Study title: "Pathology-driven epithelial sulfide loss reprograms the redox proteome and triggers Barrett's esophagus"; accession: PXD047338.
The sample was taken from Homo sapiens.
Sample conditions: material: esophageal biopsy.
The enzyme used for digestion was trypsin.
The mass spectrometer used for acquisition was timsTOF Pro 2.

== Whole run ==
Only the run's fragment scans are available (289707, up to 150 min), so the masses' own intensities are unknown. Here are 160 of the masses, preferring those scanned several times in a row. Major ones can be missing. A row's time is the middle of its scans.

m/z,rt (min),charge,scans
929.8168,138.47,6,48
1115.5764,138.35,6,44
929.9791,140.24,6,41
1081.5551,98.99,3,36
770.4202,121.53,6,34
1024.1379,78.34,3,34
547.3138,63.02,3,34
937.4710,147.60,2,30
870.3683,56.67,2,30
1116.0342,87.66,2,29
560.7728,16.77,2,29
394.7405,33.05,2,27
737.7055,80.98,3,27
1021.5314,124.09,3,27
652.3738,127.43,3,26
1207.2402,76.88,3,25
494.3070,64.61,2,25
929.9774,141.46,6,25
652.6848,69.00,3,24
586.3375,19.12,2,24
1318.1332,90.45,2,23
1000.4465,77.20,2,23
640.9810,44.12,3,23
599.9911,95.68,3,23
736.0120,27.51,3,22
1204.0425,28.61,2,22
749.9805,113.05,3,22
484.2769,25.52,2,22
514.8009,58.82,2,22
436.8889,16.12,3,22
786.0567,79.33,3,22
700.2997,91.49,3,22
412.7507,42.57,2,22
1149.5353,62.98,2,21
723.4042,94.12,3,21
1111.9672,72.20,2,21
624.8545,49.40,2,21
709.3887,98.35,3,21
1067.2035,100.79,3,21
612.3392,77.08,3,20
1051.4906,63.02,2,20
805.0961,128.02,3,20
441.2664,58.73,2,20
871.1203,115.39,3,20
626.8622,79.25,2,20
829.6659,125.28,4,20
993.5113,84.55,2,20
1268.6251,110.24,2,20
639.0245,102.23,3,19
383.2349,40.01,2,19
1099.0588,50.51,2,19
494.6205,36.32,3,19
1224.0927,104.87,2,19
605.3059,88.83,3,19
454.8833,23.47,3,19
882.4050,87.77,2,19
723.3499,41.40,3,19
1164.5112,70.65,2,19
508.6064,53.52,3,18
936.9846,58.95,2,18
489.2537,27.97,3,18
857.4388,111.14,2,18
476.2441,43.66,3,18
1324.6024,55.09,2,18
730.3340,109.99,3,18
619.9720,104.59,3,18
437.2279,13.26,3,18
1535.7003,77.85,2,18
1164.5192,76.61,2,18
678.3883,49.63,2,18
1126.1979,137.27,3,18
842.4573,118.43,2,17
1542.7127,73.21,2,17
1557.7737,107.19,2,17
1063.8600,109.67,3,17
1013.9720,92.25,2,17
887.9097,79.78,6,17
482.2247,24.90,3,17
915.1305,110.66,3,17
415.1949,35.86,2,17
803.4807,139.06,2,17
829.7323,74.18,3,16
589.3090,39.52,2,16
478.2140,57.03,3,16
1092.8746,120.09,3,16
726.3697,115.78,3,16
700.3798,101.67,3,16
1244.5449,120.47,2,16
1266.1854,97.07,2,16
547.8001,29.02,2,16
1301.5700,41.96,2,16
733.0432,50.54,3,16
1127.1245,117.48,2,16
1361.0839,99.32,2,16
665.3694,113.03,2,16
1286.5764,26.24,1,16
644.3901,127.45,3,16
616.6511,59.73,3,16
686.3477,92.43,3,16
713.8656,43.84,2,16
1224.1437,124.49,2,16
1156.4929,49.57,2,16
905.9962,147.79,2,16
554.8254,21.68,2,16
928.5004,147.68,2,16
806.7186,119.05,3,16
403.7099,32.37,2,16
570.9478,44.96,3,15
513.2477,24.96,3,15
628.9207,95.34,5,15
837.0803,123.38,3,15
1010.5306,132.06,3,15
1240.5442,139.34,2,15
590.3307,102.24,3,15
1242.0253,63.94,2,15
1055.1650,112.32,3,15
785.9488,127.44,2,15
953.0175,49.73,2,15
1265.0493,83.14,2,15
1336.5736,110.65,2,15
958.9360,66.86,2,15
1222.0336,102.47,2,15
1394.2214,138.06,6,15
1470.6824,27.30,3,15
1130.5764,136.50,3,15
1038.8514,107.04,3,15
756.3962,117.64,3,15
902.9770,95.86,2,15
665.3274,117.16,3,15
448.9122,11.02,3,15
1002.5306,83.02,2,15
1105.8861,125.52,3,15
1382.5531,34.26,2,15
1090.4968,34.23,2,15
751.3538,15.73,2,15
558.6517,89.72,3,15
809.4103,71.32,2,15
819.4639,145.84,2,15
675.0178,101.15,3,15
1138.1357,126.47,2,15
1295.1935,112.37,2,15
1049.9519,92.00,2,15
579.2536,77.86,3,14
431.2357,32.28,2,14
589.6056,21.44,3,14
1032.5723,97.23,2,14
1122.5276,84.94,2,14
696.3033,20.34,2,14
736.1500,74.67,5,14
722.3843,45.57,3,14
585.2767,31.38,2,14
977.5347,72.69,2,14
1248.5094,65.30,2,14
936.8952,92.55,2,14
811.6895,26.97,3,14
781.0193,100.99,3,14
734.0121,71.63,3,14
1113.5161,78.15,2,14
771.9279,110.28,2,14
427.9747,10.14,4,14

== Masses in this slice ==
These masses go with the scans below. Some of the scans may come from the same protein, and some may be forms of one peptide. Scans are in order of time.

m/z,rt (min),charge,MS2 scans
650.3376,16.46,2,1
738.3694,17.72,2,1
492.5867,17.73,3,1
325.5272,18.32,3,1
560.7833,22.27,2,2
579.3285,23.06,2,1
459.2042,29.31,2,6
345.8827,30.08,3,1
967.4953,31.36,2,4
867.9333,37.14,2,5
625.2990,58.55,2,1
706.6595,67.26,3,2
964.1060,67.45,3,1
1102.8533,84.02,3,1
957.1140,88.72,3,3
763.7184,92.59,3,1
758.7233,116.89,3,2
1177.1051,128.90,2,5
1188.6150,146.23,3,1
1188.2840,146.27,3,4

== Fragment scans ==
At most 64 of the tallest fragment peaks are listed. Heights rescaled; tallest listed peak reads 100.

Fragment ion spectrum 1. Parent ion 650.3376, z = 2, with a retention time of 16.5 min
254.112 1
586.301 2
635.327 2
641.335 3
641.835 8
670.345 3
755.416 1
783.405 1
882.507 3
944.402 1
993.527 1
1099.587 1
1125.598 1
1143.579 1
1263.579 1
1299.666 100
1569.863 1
Best candidate: EAAEVLQNNRR (60%)
From: NEDD8-conjugating enzyme Ubc12 (UBE2M, P61081), if the peptide is right
Identified fragments: 254.112 -> b3-18 | 641.335 -> p-18^2+ | 641.835 -> p-17^2+ | 670.345 -> y5-17 | 882.507 -> y7-17 | 1099.587 -> y9

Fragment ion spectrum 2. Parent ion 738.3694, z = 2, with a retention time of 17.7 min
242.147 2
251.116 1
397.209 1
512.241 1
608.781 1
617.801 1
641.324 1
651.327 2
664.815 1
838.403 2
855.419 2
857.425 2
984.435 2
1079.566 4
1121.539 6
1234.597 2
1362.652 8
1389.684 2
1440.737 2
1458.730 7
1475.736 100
Best candidate: LQLHESQKDYSK (99%)
From: a variant or close relative of Src substrate cortactin (CTTN, Q14247)
Identified fragments: 242.147 -> b2 | 397.209 -> y3 | 512.241 -> y4 | 617.801 -> y10^2+ | 838.403 -> y7-17 | 855.419 -> y7 | 1079.566 -> b9 | 1121.539 -> y9 | 1234.597 -> y10 | 1362.652 -> y11

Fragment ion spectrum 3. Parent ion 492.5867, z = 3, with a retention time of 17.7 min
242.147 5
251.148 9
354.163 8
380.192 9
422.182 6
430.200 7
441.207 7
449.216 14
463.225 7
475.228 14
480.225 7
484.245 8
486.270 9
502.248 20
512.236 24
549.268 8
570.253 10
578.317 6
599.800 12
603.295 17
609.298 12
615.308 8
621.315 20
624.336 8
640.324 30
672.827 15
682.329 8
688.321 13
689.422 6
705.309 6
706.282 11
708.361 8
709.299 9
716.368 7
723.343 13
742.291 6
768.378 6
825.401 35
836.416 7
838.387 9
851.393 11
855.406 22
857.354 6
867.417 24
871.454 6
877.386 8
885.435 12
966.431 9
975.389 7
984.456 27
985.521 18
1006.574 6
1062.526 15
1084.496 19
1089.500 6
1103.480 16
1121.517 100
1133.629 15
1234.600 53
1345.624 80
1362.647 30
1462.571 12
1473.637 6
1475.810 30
Same neutral mass as scan 2, at another charge and at about the same time. The peaks in common include scan 2's b2, y4, y7, y9, y10 and y11.
Best candidate: LQLHESQKDYSK (99%)
From: a variant or close relative of Src substrate cortactin (CTTN, Q14247)
Identified fragments: 242.147 -> b2 | 251.148 -> int(LH) | 380.192 -> int(LHE) | 512.236 -> y4 | 609.298 -> y10-17^2+ | 640.324 -> y5 | 672.827 -> y11-18^2+ | 708.361 -> b6 | 768.378 -> y6 | 836.416 -> b7 | 838.387 -> y7-17 | 855.406 -> y7 | 966.431 -> y8-18 | 984.456 -> y8 | 1062.526 -> b9-17 | 1103.480 -> y9-18 | 1121.517 -> y9 | 1234.600 -> y10 | 1345.624 -> y11-17 | 1362.647 -> y11

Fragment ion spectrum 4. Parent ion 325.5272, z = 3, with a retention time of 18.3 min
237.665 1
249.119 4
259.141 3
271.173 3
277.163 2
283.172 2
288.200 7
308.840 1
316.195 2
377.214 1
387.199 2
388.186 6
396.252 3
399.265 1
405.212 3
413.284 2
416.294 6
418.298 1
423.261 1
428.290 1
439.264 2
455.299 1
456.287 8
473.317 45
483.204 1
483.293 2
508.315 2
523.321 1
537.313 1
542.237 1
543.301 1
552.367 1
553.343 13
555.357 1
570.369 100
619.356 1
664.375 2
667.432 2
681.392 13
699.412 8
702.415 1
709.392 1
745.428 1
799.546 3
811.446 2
Best candidate: KFEPGKLR (99%)
From: Calponin-1 (CNN1, P51911)
Identified fragments: 259.141 -> b2-17 | 271.173 -> y2-17 | 288.200 -> y2 | 377.214 -> a3 | 387.199 -> b3-18 | 388.186 -> b3-17 | 399.265 -> y3-17 | 405.212 -> b3 | 416.294 -> y3 | 456.287 -> y4-17 | 473.317 -> y4 | 553.343 -> y5-17 | 570.369 -> y5 | 681.392 -> y6-18 | 699.412 -> y6

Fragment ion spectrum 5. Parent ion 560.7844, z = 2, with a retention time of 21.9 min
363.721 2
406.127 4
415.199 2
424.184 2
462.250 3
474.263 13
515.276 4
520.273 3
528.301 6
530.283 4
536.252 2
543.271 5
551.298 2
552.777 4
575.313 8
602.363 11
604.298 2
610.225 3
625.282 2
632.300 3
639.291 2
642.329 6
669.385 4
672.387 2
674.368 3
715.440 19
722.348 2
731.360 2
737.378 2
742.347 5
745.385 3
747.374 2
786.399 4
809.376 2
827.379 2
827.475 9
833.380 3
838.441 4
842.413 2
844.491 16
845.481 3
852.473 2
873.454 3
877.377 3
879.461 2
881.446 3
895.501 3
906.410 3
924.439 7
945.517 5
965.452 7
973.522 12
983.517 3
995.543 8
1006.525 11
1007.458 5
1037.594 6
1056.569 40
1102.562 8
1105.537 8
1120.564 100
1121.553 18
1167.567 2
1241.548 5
Best candidate: M(ox)EELKEGLR (99%)
From: Leucine-rich repeat flightless-interacting protein 2 (LRRFIP2, Q9Y608)
Identified fragments: 406.127 -> b3 | 474.263 -> y4 | 602.363 -> y5 | 715.440 -> y6 | 827.475 -> y7-17 | 833.380 -> b7 | 844.491 -> y7 | 973.522 -> y8 | 1120.564 -> p

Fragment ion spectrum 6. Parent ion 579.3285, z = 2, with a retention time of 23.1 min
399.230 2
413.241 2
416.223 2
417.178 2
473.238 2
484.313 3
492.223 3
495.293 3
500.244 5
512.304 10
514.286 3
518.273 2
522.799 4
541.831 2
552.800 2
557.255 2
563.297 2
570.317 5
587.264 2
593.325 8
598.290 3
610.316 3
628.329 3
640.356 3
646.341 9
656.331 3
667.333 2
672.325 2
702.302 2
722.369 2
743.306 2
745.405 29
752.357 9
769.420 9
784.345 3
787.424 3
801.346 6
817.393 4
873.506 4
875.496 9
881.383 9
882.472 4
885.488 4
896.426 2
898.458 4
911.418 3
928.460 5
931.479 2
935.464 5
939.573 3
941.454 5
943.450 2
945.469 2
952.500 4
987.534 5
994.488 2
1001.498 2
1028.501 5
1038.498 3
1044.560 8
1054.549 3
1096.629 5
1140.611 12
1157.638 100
Best candidate: LGNKVQELEK (99%)
From: Syntaxin-4 (STX4, Q12846)
Identified fragments: 399.230 -> int(GNKV) | 413.241 -> b4 | 495.293 -> b5-17 | 518.273 -> y4 | 570.317 -> p-18^2+ | 628.329 -> y5-18 | 646.341 -> y5 | 745.405 -> y6 | 769.420 -> b7 | 873.506 -> y7 | 987.534 -> y8 | 1044.560 -> y9

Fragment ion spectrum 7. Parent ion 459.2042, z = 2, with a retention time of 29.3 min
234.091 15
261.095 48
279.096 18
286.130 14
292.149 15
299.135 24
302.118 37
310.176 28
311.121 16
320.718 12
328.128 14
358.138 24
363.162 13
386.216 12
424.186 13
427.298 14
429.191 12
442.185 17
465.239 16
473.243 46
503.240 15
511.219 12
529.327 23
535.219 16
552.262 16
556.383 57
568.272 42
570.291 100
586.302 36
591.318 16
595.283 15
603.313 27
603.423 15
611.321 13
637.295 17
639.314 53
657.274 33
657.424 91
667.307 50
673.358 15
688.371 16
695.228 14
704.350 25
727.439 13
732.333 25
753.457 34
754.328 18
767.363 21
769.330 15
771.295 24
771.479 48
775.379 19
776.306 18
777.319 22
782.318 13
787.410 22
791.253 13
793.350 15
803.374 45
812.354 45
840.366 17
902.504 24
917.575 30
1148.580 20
Best candidate: no confident match

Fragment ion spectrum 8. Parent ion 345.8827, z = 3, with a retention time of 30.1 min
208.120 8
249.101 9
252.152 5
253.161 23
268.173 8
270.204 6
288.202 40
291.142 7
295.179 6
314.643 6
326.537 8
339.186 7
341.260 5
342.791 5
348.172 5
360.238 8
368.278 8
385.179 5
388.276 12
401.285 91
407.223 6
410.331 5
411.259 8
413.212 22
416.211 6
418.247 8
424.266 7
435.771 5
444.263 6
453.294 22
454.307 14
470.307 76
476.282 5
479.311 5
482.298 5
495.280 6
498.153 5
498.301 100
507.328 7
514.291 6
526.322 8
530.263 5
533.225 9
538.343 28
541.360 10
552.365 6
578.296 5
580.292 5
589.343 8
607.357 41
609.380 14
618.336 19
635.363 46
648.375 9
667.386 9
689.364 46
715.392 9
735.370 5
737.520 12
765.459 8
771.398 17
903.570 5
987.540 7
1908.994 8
Best candidate: IRVEHIIR (98%)
From: IST1 homolog (IST1, P53990)
Identified fragments: 288.202 -> y2 | 401.285 -> y3 | 470.307 -> a4 | 498.301 -> b4 | 538.343 -> y4 | 618.336 -> b5-17 | 635.363 -> b5 | 667.386 -> y5

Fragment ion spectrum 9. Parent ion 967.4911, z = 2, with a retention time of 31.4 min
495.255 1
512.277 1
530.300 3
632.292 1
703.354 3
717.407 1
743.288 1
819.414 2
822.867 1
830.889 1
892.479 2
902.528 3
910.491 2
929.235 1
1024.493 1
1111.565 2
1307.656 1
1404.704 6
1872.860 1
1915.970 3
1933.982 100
Best candidate: AKTQTPPVSPAPQPTEER (60%)
From: Src substrate cortactin (CTTN, Q14247), if the peptide is right
Identified fragments: 512.277 -> b5-18 | 530.300 -> b5 | 892.479 -> b9-18 | 910.491 -> b9 | 1024.493 -> y9 | 1307.656 -> y12 | 1404.704 -> y13 | 1933.982 -> p

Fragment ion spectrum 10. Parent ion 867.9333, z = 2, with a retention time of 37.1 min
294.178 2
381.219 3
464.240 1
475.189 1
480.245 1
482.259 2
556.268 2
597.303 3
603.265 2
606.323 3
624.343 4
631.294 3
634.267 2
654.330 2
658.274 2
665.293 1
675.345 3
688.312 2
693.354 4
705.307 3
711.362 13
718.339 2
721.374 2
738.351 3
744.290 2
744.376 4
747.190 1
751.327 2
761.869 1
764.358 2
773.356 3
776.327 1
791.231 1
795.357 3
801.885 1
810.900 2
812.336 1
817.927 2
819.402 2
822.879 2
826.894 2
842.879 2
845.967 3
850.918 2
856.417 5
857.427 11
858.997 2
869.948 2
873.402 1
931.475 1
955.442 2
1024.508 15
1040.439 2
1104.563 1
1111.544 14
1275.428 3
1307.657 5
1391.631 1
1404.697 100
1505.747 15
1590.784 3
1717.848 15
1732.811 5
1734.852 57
Best candidate: TQTPPVSPAPQPTEER (90%)
From: Src substrate cortactin (CTTN, Q14247)
Identified fragments: 294.178 -> int(PPV) | 556.268 -> y10^2+ | 597.303 -> y11-17^2+ | 606.323 -> b6-18 | 624.343 -> b6 | 631.294 -> y5 | 654.330 -> y12^2+ | 693.354 -> b7-18 | 711.362 -> b7 | 744.376 -> y14-18^2+ | 856.417 -> y7 | 1024.508 -> y9 | 1104.563 -> b11 | 1111.544 -> y10 | 1307.657 -> y12 | 1404.697 -> y13 | 1505.747 -> y14 | 1734.852 -> p

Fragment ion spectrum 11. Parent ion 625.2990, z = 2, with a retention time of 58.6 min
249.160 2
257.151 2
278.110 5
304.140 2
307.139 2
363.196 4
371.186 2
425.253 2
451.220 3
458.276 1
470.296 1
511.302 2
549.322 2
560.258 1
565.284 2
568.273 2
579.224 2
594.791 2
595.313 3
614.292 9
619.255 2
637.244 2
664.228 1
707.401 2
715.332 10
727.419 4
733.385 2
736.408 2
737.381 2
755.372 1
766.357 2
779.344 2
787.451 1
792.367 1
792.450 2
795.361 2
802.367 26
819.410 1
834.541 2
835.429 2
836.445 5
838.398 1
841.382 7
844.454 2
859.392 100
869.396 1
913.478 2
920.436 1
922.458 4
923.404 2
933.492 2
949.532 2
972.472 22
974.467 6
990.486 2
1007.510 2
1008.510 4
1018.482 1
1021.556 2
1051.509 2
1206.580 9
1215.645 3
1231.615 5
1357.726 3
Best candidate: GGYIGSTYFER (99%)
From: NEDD8-conjugating enzyme Ubc12 (UBE2M, P61081)
Identified fragments: 278.110 -> b3 | 451.220 -> y3 | 568.273 -> y9^2+ | 614.292 -> y4 | 715.332 -> y5 | 802.367 -> y6 | 841.382 -> y7-18 | 859.392 -> y7 | 972.472 -> y8

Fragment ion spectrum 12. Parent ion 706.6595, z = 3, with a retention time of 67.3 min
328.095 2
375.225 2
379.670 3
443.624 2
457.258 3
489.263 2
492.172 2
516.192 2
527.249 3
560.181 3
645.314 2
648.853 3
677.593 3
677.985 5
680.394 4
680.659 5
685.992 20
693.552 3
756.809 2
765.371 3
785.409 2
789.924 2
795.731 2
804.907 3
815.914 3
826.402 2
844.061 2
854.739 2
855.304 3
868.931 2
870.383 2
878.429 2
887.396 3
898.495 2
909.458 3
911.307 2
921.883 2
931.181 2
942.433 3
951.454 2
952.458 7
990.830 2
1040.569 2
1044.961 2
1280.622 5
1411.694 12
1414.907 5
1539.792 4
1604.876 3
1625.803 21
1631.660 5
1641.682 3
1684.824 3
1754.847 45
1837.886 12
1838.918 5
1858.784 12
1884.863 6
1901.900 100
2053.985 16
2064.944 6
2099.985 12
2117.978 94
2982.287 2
Best candidate: no reliable match

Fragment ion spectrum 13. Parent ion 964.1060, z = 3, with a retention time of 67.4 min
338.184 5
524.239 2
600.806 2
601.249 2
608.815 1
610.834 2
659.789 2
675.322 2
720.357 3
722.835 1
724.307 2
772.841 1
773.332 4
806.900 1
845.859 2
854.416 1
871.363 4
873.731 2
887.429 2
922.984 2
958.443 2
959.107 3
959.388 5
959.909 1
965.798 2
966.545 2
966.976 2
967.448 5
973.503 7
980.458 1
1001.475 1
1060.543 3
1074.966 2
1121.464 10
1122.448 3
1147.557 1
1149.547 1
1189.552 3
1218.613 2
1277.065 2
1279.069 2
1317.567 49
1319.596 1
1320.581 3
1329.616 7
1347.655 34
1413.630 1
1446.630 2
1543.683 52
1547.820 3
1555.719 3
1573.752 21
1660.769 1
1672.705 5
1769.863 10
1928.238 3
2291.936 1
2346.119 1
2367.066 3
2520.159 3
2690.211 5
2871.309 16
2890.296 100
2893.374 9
Best candidate: AELSYRGPVSGTEPEPVYSM(ox)EAADYR (99%)
From: Src substrate cortactin (CTTN, Q14247)
Identified fragments: 338.184 -> y2 | 524.239 -> y4 | 600.806 -> b12-18^2+ | 720.357 -> b6 | 871.363 -> y7 | 958.443 -> p-17^3+ | 966.976 -> b18^2+ | 973.503 -> b9 | 1001.475 -> b19-18^2+ | 1060.543 -> b10 | 1121.464 -> y9 | 1218.613 -> b12 | 1277.065 -> b24^2+ | 1317.567 -> y11 | 1347.655 -> b13 | 1446.630 -> y12 | 1543.683 -> y13 | 1555.719 -> b15-18 | 1573.752 -> b15 | 1672.705 -> y14 | 1769.863 -> b17 | 2367.066 -> b22 | 2690.211 -> y24

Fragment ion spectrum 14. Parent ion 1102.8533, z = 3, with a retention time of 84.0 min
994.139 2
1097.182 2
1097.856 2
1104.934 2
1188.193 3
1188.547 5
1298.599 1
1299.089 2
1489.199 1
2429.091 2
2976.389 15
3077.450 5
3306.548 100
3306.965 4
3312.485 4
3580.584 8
Best candidate: TQTPPVSPAPQPTEERLPSS(ph)PVYEDAASFK (30%); alternatively TQTPPVSPAPQPTEERLPSSPVYEDAAS(ph)FK (5%); alternatively TQTPPVSPAPQPTEERLPS(ph)SPVYEDAASFK (5%); alternatively TQTPPVSPAPQPTEERLPSSPVY(ph)EDAASFK (5%)
Same sequence; the site is what is uncertain.
From: Src substrate cortactin (CTTN, Q14247), if the peptide is right
Identified fragments under the best match: 1097.182 -> p-17^3+ | 1298.599 -> y23^2+ | 2976.389 -> y27 | 3077.450 -> y28 | 3306.548 -> p

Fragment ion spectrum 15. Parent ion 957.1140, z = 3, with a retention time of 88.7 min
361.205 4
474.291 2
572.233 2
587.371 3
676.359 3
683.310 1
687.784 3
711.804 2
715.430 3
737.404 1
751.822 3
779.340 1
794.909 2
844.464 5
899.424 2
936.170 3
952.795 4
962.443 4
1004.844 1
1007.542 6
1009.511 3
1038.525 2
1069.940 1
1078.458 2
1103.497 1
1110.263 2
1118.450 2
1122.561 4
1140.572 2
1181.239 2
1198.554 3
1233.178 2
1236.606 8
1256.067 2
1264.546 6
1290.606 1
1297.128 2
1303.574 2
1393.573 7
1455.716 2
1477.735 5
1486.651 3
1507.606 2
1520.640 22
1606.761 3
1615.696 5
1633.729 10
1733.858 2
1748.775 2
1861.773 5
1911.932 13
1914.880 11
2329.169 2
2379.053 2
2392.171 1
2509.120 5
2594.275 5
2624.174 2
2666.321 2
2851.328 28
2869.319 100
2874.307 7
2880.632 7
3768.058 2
Best candidate: EM(ox)AEIRDQM(ox)QQQLNDYEQLLDVK (99%)
From: Lamin-B1 (LMNB1, P20700)
Identified fragments: 361.205 -> y3 | 474.291 -> y4 | 572.233 -> b5-18 | 587.371 -> y5 | 687.784 -> b11-18^2+ | 715.430 -> y6 | 751.822 -> b12-18^2+ | 794.909 -> y13-17^2+ | 844.464 -> y7 | 1007.542 -> y8 | 1118.450 -> b9-18 | 1122.561 -> y9 | 1236.606 -> y10 | 1264.546 -> b10 | 1297.128 -> y21^2+ | 1303.574 -> b21-18^2+ | 1477.735 -> y12 | 1520.640 -> b12 | 1615.696 -> b13-18 | 1633.729 -> b13 | 1733.858 -> y14 | 2329.169 -> y19-64 | 2379.053 -> b19-17 | 2509.120 -> b20 | 2624.174 -> b21 | 2869.319 -> p

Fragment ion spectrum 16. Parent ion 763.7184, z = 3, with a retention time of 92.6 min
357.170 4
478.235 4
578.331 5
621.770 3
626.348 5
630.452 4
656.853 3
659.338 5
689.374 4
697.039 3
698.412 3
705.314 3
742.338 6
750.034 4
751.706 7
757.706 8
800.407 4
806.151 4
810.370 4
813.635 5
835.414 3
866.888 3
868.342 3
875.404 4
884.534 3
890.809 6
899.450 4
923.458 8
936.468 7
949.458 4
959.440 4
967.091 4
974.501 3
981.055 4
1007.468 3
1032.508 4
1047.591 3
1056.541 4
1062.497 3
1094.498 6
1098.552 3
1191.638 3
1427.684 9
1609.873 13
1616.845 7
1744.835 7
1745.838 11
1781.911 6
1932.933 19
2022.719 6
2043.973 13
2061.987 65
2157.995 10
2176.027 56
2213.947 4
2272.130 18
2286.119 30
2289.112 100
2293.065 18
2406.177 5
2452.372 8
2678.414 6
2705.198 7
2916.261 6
Best candidate: INESTQNW(kyn)HQLENIGNFIK (30%)
From: Calponin-1 (CNN1, P51911), if the peptide is right
Identified fragments: 357.170 -> b3 | 578.331 -> y5 | 621.770 -> b10^2+ | 656.853 -> y11^2+ | 757.706 -> p-18^3+ | 800.407 -> y13-17^2+ | 923.458 -> y15^2+ | 959.440 -> b8-18 | 1047.591 -> y9 | 1616.845 -> y13 | 1744.835 -> y14 | 1745.838 -> y14 iso1 | 1932.933 -> y16 | 2043.973 -> y17-18 | 2061.987 -> y17 | 2157.995 -> y18-18 | 2176.027 -> y18 | 2289.112 -> p

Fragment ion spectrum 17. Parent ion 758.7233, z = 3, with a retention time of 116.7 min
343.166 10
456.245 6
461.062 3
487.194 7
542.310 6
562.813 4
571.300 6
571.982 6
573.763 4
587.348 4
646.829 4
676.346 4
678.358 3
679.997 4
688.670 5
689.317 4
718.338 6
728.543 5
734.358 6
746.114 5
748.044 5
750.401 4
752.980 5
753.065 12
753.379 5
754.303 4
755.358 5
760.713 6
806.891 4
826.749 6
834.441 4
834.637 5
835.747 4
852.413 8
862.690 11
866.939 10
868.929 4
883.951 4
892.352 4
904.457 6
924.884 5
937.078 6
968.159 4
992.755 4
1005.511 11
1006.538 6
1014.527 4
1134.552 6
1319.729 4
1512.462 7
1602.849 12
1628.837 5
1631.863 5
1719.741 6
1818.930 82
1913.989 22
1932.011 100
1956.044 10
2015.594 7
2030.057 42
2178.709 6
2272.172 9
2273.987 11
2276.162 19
Best candidate: DQVISELDKLQTEVELAESK (90%)
From: Disks large homolog 5 (DLG5, Q8TDM6)
Identified fragments: 343.166 -> b3 | 456.245 -> b4 | 571.300 -> b10^2+ | 676.346 -> y6 | 904.457 -> y8 | 1005.511 -> y9 | 1602.849 -> y14 | 1818.930 -> y16 | 1913.989 -> y17-18 | 1932.011 -> y17

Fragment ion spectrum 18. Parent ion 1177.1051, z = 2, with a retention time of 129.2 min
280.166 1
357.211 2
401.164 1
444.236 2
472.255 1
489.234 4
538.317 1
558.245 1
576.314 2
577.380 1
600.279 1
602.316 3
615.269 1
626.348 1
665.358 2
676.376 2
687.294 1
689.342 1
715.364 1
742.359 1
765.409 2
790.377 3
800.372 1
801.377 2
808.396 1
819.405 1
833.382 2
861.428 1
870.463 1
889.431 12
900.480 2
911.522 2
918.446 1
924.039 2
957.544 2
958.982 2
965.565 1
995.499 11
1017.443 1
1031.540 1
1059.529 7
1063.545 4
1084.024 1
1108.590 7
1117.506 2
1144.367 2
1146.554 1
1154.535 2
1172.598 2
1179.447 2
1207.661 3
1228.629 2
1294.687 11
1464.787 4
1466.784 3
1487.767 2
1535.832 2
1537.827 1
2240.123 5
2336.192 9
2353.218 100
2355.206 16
Best candidate: LIDM(ox)LSEAGLSVIETTSFVSPK (99%)
From: Hydroxymethylglutaryl-CoA lyase, mitochondrial (HMGCL, P35914)
Identified fragments: 357.211 -> int(GLSV) | 489.234 -> b4 | 538.317 -> b5-64 | 602.316 -> b5 | 689.342 -> b6 | 765.409 -> y7 | 800.372 -> b7-18 | 861.428 -> a8 | 889.431 -> b8 | 995.499 -> y9 | 1031.540 -> a10 | 1059.529 -> b10 | 1108.590 -> y10 | 1146.554 -> b11 | 1207.661 -> y11 | 1294.687 -> y12 | 1464.787 -> y14 | 1487.767 -> b14 | 1535.832 -> y15 | 2240.123 -> y21 | 2353.218 -> p

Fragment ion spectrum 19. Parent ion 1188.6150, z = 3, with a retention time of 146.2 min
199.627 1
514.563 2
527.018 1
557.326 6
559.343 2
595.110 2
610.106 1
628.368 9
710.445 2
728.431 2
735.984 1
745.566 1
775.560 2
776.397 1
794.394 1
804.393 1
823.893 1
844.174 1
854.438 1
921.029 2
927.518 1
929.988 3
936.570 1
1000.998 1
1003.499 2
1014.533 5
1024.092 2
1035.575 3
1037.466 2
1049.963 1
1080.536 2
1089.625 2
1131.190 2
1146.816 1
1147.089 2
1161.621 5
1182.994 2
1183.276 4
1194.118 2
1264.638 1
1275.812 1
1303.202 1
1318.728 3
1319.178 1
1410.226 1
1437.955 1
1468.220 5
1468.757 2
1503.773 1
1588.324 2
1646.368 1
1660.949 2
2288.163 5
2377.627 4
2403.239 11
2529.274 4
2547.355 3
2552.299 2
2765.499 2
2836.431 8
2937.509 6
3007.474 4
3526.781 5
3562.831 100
Best candidate: LKPYVSYLAPESEETPLTAAQ(deam)LFSEAVAPAIEK (45%); alternatively LKPYVSYLAPESEETPLTAAQLFSEAVAPAIEK isolated at M+1 (30%)
Either deamidation, or the instrument picked a heavier isotope.
From: Large ribosomal subunit protein mL41 (MRPL41, Q8IXM3), if the peptide is right
Identified fragments under the best match: 557.326 -> y5 | 628.368 -> y6 | 854.438 -> b15^2+ | 927.518 -> y9 | 1000.998 -> b18-18^2+ | 1014.533 -> y10 | 1035.575 -> b9 | 1161.621 -> y11 | 1319.178 -> b24^2+ | 1410.226 -> b26-18^2+ | 1468.757 -> b27^2+ | 1588.324 -> b30^2+ | 2403.239 -> b22 | 2529.274 -> y24 | 3007.474 -> b28

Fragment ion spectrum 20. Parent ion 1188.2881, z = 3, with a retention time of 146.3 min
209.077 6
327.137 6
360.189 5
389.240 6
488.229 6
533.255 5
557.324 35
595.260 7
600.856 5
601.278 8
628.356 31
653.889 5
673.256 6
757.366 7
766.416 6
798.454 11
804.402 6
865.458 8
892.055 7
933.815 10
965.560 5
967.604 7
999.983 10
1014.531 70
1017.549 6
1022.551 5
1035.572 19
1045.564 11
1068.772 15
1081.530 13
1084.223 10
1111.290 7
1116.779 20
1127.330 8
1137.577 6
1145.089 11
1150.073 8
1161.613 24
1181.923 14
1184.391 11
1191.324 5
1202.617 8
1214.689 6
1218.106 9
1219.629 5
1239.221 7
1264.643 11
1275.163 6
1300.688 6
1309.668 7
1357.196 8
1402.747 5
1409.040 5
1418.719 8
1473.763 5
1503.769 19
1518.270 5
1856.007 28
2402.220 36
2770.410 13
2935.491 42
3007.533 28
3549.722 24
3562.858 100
Best candidate: LKPYVSYLAPESEETPLTAAQLFSEAVAPAIEK (90%)
From: Large ribosomal subunit protein mL41 (MRPL41, Q8IXM3)
Identified fragments: 360.189 -> int(PYV) | 389.240 -> y3 | 557.324 -> y5 | 628.356 -> y6 | 1014.531 -> y10 | 1035.572 -> b9 | 1145.089 -> b21^2+ | 1161.613 -> y11 | 1264.643 -> y24^2+ | 1275.163 -> b23^2+ | 1309.668 -> b24-18^2+ | 1402.747 -> y13 | 1418.719 -> b26^2+ | 1503.769 -> b28^2+ | 1856.007 -> y18 | 2402.220 -> b22 | 2935.491 -> b27 | 3562.858 -> p

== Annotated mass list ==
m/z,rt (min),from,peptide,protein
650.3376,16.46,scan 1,EAAEVLQNNRR (uncertain),"UBE2M, if the peptide is right"
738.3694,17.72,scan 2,LQLHESQKDYSK,a variant or close relative of CTTN
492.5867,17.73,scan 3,LQLHESQKDYSK,a variant or close relative of CTTN
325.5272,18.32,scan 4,KFEPGKLR,CNN1
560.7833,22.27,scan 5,M(ox)EELKEGLR,LRRFIP2
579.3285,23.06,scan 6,LGNKVQELEK,STX4
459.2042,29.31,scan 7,unknown,-
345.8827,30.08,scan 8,IRVEHIIR,IST1
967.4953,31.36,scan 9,AKTQTPPVSPAPQPTEER (uncertain),"CTTN, if the peptide is right"
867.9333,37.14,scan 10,TQTPPVSPAPQPTEER,CTTN
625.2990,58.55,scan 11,GGYIGSTYFER,UBE2M
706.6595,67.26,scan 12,unknown,-
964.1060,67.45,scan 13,AELSYRGPVSGTEPEPVYSM(ox)EAADYR,CTTN
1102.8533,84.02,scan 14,TQTPPVSPAPQPTEERLPSS(ph)PVYEDAASFK (only a guess),"CTTN, if the peptide is right"
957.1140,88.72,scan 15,EM(ox)AEIRDQM(ox)QQQLNDYEQLLDVK,LMNB1
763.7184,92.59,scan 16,INESTQNW(kyn)HQLENIGNFIK (only a guess),"CNN1, if the peptide is right"
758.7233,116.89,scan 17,DQVISELDKLQTEVELAESK,DLG5
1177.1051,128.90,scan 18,LIDM(ox)LSEAGLSVIETTSFVSPK,HMGCL
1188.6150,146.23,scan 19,LKPYVSYLAPESEETPLTAAQ(deam)LFSEAVAPAIEK (only a guess),"MRPL41, if the peptide is right"
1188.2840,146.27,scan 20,LKPYVSYLAPESEETPLTAAQLFSEAVAPAIEK,MRPL41

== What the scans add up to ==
- Scans 2, 3, 10 and 13: 3 peptides of Src substrate cortactin (CTTN, Q14247) or of its close relatives. Scans 9 and 14 may belong here too.